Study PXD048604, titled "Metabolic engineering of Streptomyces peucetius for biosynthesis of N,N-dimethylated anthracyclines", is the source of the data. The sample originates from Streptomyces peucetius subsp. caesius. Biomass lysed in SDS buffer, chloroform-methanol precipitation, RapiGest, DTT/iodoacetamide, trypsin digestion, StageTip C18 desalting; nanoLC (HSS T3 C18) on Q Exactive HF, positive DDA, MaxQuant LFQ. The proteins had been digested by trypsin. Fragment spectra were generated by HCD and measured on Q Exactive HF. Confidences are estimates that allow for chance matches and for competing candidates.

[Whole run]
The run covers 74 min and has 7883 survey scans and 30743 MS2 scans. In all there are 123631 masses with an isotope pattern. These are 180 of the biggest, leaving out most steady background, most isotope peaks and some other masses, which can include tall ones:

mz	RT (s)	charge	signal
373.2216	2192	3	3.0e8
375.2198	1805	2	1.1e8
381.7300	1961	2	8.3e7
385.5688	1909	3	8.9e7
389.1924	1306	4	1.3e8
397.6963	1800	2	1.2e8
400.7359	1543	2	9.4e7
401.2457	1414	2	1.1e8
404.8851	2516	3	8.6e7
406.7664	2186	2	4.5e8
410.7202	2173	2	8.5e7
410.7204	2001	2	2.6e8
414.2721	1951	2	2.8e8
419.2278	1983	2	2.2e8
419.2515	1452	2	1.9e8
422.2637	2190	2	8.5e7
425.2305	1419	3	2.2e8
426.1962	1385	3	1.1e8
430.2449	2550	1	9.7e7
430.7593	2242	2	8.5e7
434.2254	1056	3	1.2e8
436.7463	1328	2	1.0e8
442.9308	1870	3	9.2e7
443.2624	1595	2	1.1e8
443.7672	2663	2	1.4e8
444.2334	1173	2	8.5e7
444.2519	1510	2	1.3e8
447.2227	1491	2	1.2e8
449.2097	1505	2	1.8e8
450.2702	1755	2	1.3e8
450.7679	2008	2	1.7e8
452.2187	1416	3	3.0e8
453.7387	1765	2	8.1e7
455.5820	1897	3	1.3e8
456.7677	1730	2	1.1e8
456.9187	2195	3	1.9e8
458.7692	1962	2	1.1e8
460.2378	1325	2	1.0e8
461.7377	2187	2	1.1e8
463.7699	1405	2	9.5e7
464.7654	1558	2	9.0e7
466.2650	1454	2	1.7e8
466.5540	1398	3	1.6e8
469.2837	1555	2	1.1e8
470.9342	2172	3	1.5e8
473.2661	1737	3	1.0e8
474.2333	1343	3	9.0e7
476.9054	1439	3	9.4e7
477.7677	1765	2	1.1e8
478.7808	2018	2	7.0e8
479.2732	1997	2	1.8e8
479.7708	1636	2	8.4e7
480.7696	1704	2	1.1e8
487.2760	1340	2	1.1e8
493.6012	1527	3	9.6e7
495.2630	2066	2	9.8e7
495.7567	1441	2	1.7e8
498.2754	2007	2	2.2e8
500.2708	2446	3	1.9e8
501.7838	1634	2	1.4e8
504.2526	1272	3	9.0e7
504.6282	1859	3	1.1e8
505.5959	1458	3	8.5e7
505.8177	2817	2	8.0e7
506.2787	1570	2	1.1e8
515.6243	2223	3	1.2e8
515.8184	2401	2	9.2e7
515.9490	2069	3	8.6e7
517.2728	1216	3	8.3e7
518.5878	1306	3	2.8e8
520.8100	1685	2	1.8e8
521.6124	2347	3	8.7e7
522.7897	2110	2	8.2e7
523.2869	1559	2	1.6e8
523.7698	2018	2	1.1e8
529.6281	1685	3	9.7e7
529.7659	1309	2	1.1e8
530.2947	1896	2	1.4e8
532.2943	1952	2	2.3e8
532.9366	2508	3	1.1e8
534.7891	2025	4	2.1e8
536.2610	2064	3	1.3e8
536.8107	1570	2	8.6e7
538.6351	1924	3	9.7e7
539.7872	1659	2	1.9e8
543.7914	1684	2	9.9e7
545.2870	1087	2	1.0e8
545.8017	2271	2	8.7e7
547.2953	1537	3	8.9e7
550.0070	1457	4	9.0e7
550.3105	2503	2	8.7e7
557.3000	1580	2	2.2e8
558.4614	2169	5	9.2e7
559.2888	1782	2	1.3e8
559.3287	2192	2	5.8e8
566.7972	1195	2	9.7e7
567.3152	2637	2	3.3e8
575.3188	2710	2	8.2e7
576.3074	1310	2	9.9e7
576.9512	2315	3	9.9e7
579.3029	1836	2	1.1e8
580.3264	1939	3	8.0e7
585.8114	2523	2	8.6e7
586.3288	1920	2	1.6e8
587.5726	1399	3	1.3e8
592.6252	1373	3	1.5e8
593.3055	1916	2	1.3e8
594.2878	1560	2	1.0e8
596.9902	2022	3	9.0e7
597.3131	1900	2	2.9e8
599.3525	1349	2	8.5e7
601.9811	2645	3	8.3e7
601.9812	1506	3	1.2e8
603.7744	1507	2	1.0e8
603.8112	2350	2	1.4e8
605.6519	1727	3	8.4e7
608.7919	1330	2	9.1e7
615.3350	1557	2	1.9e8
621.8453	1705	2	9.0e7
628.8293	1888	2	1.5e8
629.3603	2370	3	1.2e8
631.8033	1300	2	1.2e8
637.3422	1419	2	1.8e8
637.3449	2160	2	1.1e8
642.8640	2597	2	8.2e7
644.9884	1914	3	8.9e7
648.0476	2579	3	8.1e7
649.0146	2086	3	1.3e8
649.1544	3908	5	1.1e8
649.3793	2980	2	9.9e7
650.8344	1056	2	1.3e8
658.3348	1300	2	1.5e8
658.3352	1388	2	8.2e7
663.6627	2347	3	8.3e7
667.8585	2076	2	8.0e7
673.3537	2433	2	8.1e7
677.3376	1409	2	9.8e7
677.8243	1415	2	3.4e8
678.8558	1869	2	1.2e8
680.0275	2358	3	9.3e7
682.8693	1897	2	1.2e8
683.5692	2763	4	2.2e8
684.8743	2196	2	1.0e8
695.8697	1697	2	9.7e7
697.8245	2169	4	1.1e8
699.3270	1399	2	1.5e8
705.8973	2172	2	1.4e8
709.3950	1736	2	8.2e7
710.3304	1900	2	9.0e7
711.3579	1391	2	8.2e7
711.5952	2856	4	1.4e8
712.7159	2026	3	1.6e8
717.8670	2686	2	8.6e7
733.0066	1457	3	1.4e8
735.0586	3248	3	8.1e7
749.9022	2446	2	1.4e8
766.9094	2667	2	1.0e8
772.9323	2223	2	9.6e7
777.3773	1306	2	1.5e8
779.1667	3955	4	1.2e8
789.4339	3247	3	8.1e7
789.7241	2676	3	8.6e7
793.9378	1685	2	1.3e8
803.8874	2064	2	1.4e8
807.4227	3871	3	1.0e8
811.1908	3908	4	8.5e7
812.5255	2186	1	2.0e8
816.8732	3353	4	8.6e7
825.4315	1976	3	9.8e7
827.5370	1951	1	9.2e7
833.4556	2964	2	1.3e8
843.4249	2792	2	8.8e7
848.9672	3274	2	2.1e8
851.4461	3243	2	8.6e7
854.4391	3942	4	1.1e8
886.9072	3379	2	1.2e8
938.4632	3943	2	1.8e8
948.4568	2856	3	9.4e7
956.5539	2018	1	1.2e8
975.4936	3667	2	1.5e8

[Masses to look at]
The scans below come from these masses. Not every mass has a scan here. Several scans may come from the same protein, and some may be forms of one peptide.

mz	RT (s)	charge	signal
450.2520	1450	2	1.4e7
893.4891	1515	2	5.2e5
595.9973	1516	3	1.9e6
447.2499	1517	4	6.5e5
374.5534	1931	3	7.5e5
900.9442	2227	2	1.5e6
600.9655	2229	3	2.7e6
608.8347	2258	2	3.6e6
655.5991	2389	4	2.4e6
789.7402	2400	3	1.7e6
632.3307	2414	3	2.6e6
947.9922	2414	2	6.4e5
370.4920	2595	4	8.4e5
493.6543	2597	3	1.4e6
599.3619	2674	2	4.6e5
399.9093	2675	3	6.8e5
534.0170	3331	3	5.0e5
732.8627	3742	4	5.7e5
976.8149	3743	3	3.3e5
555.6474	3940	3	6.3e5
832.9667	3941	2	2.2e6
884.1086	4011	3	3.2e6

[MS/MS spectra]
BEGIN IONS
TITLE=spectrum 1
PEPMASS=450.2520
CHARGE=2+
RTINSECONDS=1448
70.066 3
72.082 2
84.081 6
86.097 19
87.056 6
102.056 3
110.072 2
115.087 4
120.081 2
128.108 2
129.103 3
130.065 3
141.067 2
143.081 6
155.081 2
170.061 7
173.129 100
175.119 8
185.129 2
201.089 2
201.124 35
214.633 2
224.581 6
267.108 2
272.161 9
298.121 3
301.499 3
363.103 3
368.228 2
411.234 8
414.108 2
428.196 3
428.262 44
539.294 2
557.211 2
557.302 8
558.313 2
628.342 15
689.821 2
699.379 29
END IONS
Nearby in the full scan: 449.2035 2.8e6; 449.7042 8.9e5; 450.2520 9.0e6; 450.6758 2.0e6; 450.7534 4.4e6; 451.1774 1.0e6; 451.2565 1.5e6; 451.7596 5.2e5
Peak labels: {"173.13": "a2", "201.12": "b2", "699.38": "y7", "86.10": "imm. L/I", "628.34": "y6", "272.16": "b3", "175.12": "y1", "70.07": "imm. P", "102.06": "imm. E", "155.08": "int(PG)", "185.13": "int(IA)"}
Interpretation: SIAGIEPGR [about even]

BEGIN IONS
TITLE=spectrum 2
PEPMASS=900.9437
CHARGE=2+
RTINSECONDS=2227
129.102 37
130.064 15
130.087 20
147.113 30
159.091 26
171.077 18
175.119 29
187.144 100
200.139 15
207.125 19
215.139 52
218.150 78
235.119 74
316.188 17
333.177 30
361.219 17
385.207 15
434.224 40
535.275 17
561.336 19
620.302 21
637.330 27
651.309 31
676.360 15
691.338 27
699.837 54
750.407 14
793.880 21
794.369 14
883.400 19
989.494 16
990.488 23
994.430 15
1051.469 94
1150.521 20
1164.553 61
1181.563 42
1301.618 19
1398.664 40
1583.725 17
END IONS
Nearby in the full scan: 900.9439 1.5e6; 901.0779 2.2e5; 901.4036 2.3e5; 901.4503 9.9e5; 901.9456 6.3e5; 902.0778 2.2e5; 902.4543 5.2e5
Peak labels: {"187.14": "a2", "1051.47": "y10", "218.15": "y2", "235.12": "int(PH)", "1164.55": "y11", "699.84": "y13^2+", "215.14": "b2", "1181.56": "b12", "434.22": "y4", "1398.66": "y13", "129.10": "y1-H2O", "651.31": "y12^2+", "147.11": "y1", "333.18": "y3", "637.33": "b6", "691.34": "y6", "159.09": "imm. W", "620.30": "y5", "793.88": "y15^2+", "130.09": "y1-NH3", "207.13": "int(PH-CO)", "1301.62": "y12", "1583.73": "b15", "316.19": "b3", "385.21": "b4-H2O", "200.14": "y2-H2O", "750.41": "b7"}
Interpretation: TITSPHLGSSEAWTDAK [almost certain]

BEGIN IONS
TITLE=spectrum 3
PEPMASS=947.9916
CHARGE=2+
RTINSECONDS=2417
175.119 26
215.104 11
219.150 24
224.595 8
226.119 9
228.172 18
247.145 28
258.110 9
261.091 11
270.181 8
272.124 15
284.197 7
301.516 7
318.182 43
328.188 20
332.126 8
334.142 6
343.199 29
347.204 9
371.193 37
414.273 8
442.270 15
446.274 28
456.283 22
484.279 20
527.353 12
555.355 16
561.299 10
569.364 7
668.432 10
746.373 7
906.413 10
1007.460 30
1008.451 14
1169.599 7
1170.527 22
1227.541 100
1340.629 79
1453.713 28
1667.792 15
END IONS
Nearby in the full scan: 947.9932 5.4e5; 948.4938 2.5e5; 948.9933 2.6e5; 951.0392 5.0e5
Peak labels: {"1227.54": "y11", "1340.63": "y12", "1007.46": "y9", "343.20": "b3", "1453.71": "y13", "446.27": "y4", "175.12": "y1", "1170.53": "y10", "456.28": "int(KDVI)", "328.19": "int(DVI)", "228.17": "b2", "555.36": "b5", "442.27": "b4", "1667.79": "y15", "527.35": "a5", "215.10": "int(DV)", "561.30": "y5", "906.41": "y8", "668.43": "b6", "347.20": "y3", "414.27": "a4", "284.20": "int(ILG)", "746.37": "y7"}
Interpretation: VKDVILGYTC(cam)ANDVTAR [almost certain]
Protein: Fumarylacetoacetate hydrolase family protein (OGH68_26255, A0ABY6IFZ2)

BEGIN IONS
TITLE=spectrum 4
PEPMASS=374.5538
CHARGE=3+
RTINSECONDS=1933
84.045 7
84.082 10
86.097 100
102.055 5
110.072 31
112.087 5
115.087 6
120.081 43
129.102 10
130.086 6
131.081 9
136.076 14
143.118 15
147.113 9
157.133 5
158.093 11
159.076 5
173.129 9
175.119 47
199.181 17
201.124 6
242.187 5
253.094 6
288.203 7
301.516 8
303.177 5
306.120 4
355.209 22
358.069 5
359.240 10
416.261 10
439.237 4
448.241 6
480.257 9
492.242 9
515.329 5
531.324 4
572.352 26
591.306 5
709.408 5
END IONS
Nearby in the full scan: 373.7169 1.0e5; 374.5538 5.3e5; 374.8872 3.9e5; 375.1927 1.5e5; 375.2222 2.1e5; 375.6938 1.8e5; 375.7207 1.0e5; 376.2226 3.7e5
Peak labels: {"86.10": "imm. L/I", "175.12": "y1", "110.07": "imm. H", "572.35": "y6", "355.21": "y7^2+", "199.18": "a2", "158.09": "y1-NH3", "416.26": "y4", "448.24": "y9^2+", "253.09": "int(DH)", "112.09": "imm. R-NH3", "515.33": "y5", "303.18": "y3", "709.41": "y7", "439.24": "y9-H2O^2+"}
Interpretation: LLADHGVLGAR [almost certain]

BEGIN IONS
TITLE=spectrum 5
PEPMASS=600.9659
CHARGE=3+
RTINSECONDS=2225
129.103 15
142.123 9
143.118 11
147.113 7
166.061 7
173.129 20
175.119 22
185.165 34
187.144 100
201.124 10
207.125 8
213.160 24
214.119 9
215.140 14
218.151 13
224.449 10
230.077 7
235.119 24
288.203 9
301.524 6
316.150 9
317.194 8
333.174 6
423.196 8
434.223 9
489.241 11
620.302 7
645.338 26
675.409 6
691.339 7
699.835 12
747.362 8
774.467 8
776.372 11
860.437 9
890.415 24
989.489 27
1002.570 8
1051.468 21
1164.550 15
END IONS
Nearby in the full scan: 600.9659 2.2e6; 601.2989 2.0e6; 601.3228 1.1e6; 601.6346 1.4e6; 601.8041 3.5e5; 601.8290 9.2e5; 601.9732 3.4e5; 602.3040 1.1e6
Same neutral mass as scan 2, at another charge and at about the same time. Shared peaks include scan 2's y2, y3, y4, y5, y6, y10, y11 and y13^2+.
Peak labels: {"187.14": "a2", "1051.47": "y10", "129.10": "y1-H2O", "1164.55": "y11", "215.14": "b2", "218.15": "y2", "699.84": "y13^2+", "201.12": "y2-NH3", "434.22": "y4", "316.15": "y3-NH3", "423.20": "int(TSPH)", "691.34": "y6", "620.30": "y5", "147.11": "y1", "333.17": "y3"}
Interpretation: TITSPHLGSSEAWTDAK [almost certain]
Probably co-isolated: IVVNMGVGDAAR, charge 2, m/z 601.32; its peaks: y1 175.12, b2 213.16, y3 317.19, y5 489.24, y8 776.37, y9 890.42

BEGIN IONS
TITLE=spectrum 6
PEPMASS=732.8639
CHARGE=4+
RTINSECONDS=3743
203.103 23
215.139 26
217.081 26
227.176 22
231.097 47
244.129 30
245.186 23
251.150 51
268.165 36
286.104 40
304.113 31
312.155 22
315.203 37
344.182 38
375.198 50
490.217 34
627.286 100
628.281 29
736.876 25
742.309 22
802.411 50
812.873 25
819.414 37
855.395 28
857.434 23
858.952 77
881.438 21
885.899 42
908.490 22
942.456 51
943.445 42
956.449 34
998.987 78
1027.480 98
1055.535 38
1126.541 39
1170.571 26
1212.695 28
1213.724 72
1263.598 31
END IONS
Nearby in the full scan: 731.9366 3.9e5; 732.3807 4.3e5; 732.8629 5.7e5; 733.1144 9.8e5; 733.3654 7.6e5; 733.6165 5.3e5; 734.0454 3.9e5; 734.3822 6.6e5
Peak labels: {"627.29": "y5", "1027.48": "y9", "998.99": "y17^2+", "942.46": "y16^2+", "375.20": "y3", "231.10": "int(TE)", "885.90": "y15^2+", "286.10": "int(STD-H2O)", "1126.54": "y10", "1055.54": "y18^2+", "344.18": "int(TEI)", "956.45": "y8", "490.22": "b5", "304.11": "int(STD)", "1263.60": "y11", "855.40": "y7", "215.14": "int(TL)", "1170.57": "y20^2+", "217.08": "int(TD)", "812.87": "y14-NH3^2+", "203.10": "int(TE-CO)", "742.31": "y6", "227.18": "int(IL)"}
Interpretation: VSSTDVTEILLEQSYHVATLDHDAER [almost certain]

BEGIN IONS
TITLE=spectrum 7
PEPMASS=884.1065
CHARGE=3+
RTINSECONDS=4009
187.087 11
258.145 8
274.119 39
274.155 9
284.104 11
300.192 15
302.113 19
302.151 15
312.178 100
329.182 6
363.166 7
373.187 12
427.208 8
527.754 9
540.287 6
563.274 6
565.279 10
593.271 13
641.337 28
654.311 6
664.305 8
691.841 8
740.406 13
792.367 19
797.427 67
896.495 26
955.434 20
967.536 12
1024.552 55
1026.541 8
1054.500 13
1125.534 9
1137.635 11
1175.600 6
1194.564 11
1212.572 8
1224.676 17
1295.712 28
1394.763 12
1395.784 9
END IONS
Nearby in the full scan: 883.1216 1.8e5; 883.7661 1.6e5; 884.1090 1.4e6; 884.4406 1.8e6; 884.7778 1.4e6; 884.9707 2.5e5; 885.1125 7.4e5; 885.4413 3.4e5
Peak labels: {"312.18": "y2", "797.43": "y7", "1024.55": "y10", "274.12": "a2", "1295.71": "y13", "641.34": "y5", "896.50": "y8", "302.11": "b2", "1224.68": "y12", "302.15": "int(PGF)", "740.41": "y6", "593.27": "int(PGFAGY)", "373.19": "int(PGFA)", "1394.76": "y14", "967.54": "y9", "1137.64": "y11", "284.10": "b2-H2O", "258.15": "int(VAS)", "427.21": "y3", "363.17": "int(YAQ)", "540.29": "y4", "329.18": "int(ASLG)"}
Interpretation: DWPGFAGYAQYVASLGAVGVTLDHR [almost certain]

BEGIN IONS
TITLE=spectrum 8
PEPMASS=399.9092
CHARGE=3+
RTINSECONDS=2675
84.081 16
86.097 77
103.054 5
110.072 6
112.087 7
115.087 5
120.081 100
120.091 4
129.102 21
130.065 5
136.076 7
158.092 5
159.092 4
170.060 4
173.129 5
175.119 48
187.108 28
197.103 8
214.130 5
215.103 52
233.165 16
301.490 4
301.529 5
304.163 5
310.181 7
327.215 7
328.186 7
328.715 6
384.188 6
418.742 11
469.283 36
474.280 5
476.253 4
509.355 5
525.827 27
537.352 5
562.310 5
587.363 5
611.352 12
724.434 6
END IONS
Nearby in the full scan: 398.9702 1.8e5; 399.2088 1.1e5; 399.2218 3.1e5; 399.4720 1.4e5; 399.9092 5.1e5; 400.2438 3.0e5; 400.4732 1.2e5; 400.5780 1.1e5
Peak labels: {"120.08": "imm. F", "86.10": "imm. L/I", "175.12": "y1", "469.28": "y8^2+", "525.83": "y9^2+", "233.17": "a2", "611.35": "y5", "112.09": "imm. R-NH3", "327.22": "int(LGR)", "384.19": "y3-NH3", "724.43": "y6", "587.36": "b5", "474.28": "b4", "304.16": "y2", "214.13": "int(GR)", "158.09": "y1-NH3"}
Interpretation: FLGRLPLPER [almost certain]

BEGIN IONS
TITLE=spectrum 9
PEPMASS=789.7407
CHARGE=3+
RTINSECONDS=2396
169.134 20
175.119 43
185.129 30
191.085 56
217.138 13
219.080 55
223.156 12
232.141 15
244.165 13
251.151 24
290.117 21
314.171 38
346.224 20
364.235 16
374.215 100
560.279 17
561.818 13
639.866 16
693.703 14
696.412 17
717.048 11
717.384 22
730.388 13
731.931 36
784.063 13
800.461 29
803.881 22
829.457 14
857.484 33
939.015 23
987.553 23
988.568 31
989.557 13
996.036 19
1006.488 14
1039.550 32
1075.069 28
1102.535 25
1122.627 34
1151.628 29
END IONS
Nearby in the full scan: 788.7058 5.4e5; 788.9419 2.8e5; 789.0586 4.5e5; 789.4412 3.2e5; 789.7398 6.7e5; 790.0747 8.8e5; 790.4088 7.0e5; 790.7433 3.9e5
Peak labels: {"374.22": "y4", "191.09": "a2", "219.08": "b2", "175.12": "y1", "731.93": "y15^2+", "1122.63": "y12", "857.48": "y17^2+", "1039.55": "y20^2+", "185.13": "int(AL)", "800.46": "y16^2+", "1075.07": "y21^2+", "939.02": "y18^2+", "717.38": "y21^3+ iso1", "290.12": "b3", "996.04": "y19^2+", "560.28": "y6", "696.41": "y14^2+", "639.87": "y13^2+", "829.46": "y9", "784.06": "precursor-NH3^3+", "730.39": "y8", "561.82": "y12^2+", "717.05": "y21^3+"}
Interpretation: SMASNYNHALRPPVVAVADGAAR [almost certain]

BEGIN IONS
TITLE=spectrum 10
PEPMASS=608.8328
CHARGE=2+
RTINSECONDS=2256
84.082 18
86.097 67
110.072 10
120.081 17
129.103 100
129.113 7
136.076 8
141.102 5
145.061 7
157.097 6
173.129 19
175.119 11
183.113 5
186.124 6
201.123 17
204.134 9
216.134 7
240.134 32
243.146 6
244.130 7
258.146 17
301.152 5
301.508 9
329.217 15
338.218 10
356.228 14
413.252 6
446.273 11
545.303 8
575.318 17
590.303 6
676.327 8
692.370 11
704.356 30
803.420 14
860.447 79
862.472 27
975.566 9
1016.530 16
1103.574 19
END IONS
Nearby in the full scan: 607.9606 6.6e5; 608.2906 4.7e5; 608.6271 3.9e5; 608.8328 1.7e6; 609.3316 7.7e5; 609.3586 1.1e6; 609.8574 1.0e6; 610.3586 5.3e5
Peak labels: {"129.10": "int(GV-CO)", "860.45": "y8", "86.10": "imm. L/I", "240.13": "b3-H2O", "704.36": "y6", "1103.57": "y11", "173.13": "a2", "575.32": "y5", "201.12": "b2", "258.15": "b3", "1016.53": "y10", "803.42": "y7", "175.12": "y1", "446.27": "y4", "244.13": "int(SGV)", "145.06": "int(SG)", "129.11": "imm. R", "157.10": "int(GV)", "183.11": "b2-H2O", "301.15": "int(SGVG)"}
Interpretation: ISGVGVEEAISR [almost certain]

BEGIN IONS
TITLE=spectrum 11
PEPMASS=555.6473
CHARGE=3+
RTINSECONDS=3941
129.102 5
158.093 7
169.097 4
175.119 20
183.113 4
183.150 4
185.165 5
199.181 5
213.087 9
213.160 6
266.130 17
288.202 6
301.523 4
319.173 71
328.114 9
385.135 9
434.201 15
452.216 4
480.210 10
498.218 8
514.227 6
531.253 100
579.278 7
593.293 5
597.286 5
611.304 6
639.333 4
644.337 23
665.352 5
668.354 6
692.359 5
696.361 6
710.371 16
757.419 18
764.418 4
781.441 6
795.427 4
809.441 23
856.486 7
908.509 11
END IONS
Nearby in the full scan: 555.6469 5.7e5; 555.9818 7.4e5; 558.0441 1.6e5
Peak labels: {"531.25": "y5", "319.17": "y3", "809.44": "b8", "644.34": "y6", "175.12": "y1", "757.42": "y7", "266.13": "y5^2+", "710.37": "b7", "434.20": "y4", "908.51": "b9", "480.21": "b5-H2O", "328.11": "int(PDD)", "213.09": "int(PD)", "385.14": "int(GPDD)", "498.22": "b5", "158.09": "y1-NH3", "856.49": "y8", "213.16": "int(IV)", "781.44": "a8", "514.23": "y5-NH3", "611.30": "b6", "593.29": "b6-H2O", "185.17": "int(IV-CO)", "692.36": "b7-H2O", "639.33": "int(PDDIVV)"}
Interpretation: LGPDDIVVVLLPDSGR [almost certain]

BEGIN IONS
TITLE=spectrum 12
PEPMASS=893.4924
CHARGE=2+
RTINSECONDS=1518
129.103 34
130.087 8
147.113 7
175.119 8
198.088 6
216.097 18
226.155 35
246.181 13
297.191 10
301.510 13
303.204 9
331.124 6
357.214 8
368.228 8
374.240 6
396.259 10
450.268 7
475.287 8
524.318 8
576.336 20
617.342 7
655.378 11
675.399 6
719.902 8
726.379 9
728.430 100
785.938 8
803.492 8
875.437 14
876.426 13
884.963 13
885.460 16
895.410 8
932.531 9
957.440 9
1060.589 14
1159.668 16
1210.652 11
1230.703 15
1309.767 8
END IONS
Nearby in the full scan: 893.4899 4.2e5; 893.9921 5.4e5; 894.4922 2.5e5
Peak labels: {"728.43": "y13^2+", "226.16": "int(PK)", "129.10": "y1-H2O", "576.34": "y5", "216.10": "b2", "1159.67": "y10", "885.46": "precursor-NH3^2+ iso1", "1230.70": "y11", "1060.59": "y9", "246.18": "y2", "884.96": "precursor-NH3^2+", "1210.65": "b11", "297.19": "int(PKA)", "396.26": "int(PKAV)", "932.53": "y8", "726.38": "b7", "475.29": "y4", "803.49": "y7", "130.09": "y1-NH3", "357.21": "y3-NH3", "785.94": "y14^2+", "524.32": "int(PKAVQ)", "147.11": "y1", "374.24": "y3", "198.09": "b2-H2O", "675.40": "y6", "331.12": "b3"}
Interpretation: NTDPKAVQEKVTTQVK [almost certain]

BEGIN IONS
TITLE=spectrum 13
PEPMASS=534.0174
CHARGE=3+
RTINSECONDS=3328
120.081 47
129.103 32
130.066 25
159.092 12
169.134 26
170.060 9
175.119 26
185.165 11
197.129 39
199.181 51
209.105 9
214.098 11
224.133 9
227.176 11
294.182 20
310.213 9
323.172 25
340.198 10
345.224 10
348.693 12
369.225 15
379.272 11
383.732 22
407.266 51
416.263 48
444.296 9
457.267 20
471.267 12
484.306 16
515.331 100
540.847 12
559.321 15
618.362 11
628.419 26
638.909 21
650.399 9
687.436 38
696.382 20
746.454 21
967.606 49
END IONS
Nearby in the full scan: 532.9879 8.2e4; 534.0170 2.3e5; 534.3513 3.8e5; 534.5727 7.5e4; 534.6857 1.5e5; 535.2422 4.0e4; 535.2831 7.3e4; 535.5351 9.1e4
Peak labels: {"515.33": "y5", "199.18": "a2", "407.27": "int(LPPV)", "967.61": "y9", "416.26": "y4", "197.13": "int(PV)", "687.44": "y13^2+", "175.12": "y1", "169.13": "int(PV-CO)", "638.91": "y12^2+", "294.18": "int(PPV)", "484.31": "y9^2+", "540.85": "y10^2+", "227.18": "b2", "618.36": "int(PPVLPN)", "345.22": "y3", "310.21": "int(PVL)"}
Interpretation: LLPPVLPNK(me)VVAIGR [about even]
Protein: Fumarylacetoacetate hydrolase family protein (OGH68_26255, A0ABY6IFZ2), if the peptide is right

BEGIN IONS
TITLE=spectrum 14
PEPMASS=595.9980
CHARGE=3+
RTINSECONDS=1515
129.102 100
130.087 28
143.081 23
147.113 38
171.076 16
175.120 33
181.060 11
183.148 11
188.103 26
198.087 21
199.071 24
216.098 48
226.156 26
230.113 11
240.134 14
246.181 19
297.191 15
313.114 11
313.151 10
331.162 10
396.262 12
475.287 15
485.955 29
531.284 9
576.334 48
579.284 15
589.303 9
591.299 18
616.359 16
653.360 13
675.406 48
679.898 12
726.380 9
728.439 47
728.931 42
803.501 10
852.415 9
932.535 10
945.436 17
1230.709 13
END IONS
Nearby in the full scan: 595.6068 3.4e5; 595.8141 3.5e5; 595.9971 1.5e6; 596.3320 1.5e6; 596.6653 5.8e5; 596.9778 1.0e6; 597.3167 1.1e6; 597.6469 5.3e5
Same neutral mass as scan 12, in a different charge state and at about the same time. Shared peaks include scan 12's y2, y4, y5, y6, y7, y8, y11 and y13^2+.
Peak labels: {"129.10": "y1-H2O", "675.41": "y6", "216.10": "b2", "576.33": "y5", "728.44": "y13^2+", "147.11": "y1", "485.96": "y13^3+", "130.09": "y1-NH3", "188.10": "a2", "226.16": "int(PK)", "199.07": "b2-NH3", "198.09": "b2-H2O", "246.18": "y2", "297.19": "int(PKA)", "475.29": "y4", "653.36": "int(PKAVQE)", "1230.71": "y11", "679.90": "y12^2+", "396.26": "int(PKAV)", "313.11": "b3-H2O", "230.11": "int(TQ)", "313.15": "int(TTQ-H2O)", "331.16": "int(TTQ)", "932.54": "y8", "803.50": "y7", "726.38": "b7"}
Interpretation: NTDPKAVQEKVTTQVK [almost certain]

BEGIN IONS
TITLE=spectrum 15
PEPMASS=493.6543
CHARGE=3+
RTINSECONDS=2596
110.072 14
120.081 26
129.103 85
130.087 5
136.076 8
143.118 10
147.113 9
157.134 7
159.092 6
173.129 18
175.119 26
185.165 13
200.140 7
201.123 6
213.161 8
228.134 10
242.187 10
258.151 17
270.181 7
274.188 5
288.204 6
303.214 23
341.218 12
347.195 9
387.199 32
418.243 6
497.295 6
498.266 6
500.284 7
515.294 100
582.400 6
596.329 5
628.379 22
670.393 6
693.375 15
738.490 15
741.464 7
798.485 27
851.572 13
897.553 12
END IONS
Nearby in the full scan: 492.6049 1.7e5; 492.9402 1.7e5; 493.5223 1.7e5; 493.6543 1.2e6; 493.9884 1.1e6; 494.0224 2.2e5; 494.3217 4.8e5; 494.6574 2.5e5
Peak labels: {"515.29": "y4", "129.10": "y1-H2O", "798.49": "y7", "303.21": "y2", "628.38": "y5", "258.15": "y4^2+", "738.49": "b7", "185.17": "int(LV-CO)", "851.57": "b8", "341.22": "int(LVQ)", "897.55": "y8", "228.13": "int(VQ)", "242.19": "b2", "147.11": "y1", "213.16": "int(LV)", "270.18": "int(VGL)", "200.14": "int(VQ-CO)", "741.46": "y6", "582.40": "b5", "418.24": "y3", "498.27": "y4-NH3", "130.09": "y1-NH3"}
Interpretation: LKLVQVGLLPDRK [almost certain]

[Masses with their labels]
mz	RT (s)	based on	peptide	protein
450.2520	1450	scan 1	SIAGIEPGR (only a guess)	-
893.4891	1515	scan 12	NTDPKAVQEKVTTQVK	-
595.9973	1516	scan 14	NTDPKAVQEKVTTQVK	-
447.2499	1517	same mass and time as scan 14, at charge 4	NTDPKAVQEKVTTQVK	-
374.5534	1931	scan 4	LLADHGVLGAR	-
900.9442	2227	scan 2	TITSPHLGSSEAWTDAK	-
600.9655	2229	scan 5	TITSPHLGSSEAWTDAK	-
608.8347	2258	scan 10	ISGVGVEEAISR	-
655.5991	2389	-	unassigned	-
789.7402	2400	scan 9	SMASNYNHALRPPVVAVADGAAR	-
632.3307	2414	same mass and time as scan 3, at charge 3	VKDVILGYTC(cam)ANDVTAR	Fumarylacetoacetate hydrolase family protein (A0ABY6IFZ2)
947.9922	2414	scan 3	VKDVILGYTC(cam)ANDVTAR	Fumarylacetoacetate hydrolase family protein (A0ABY6IFZ2)
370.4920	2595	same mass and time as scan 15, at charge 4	LKLVQVGLLPDRK	-
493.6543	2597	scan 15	LKLVQVGLLPDRK	-
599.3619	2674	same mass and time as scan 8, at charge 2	FLGRLPLPER	-
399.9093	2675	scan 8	FLGRLPLPER	-
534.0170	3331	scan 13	LLPPVLPNK(me)VVAIGR (uncertain)	Fumarylacetoacetate hydrolase family protein (A0ABY6IFZ2), if the peptide is right
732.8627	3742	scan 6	VSSTDVTEILLEQSYHVATLDHDAER	-
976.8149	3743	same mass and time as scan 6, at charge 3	VSSTDVTEILLEQSYHVATLDHDAER	-
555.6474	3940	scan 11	LGPDDIVVVLLPDSGR	-
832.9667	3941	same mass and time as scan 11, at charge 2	LGPDDIVVVLLPDSGR	-
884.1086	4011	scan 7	DWPGFAGYAQYVASLGAVGVTLDHR	-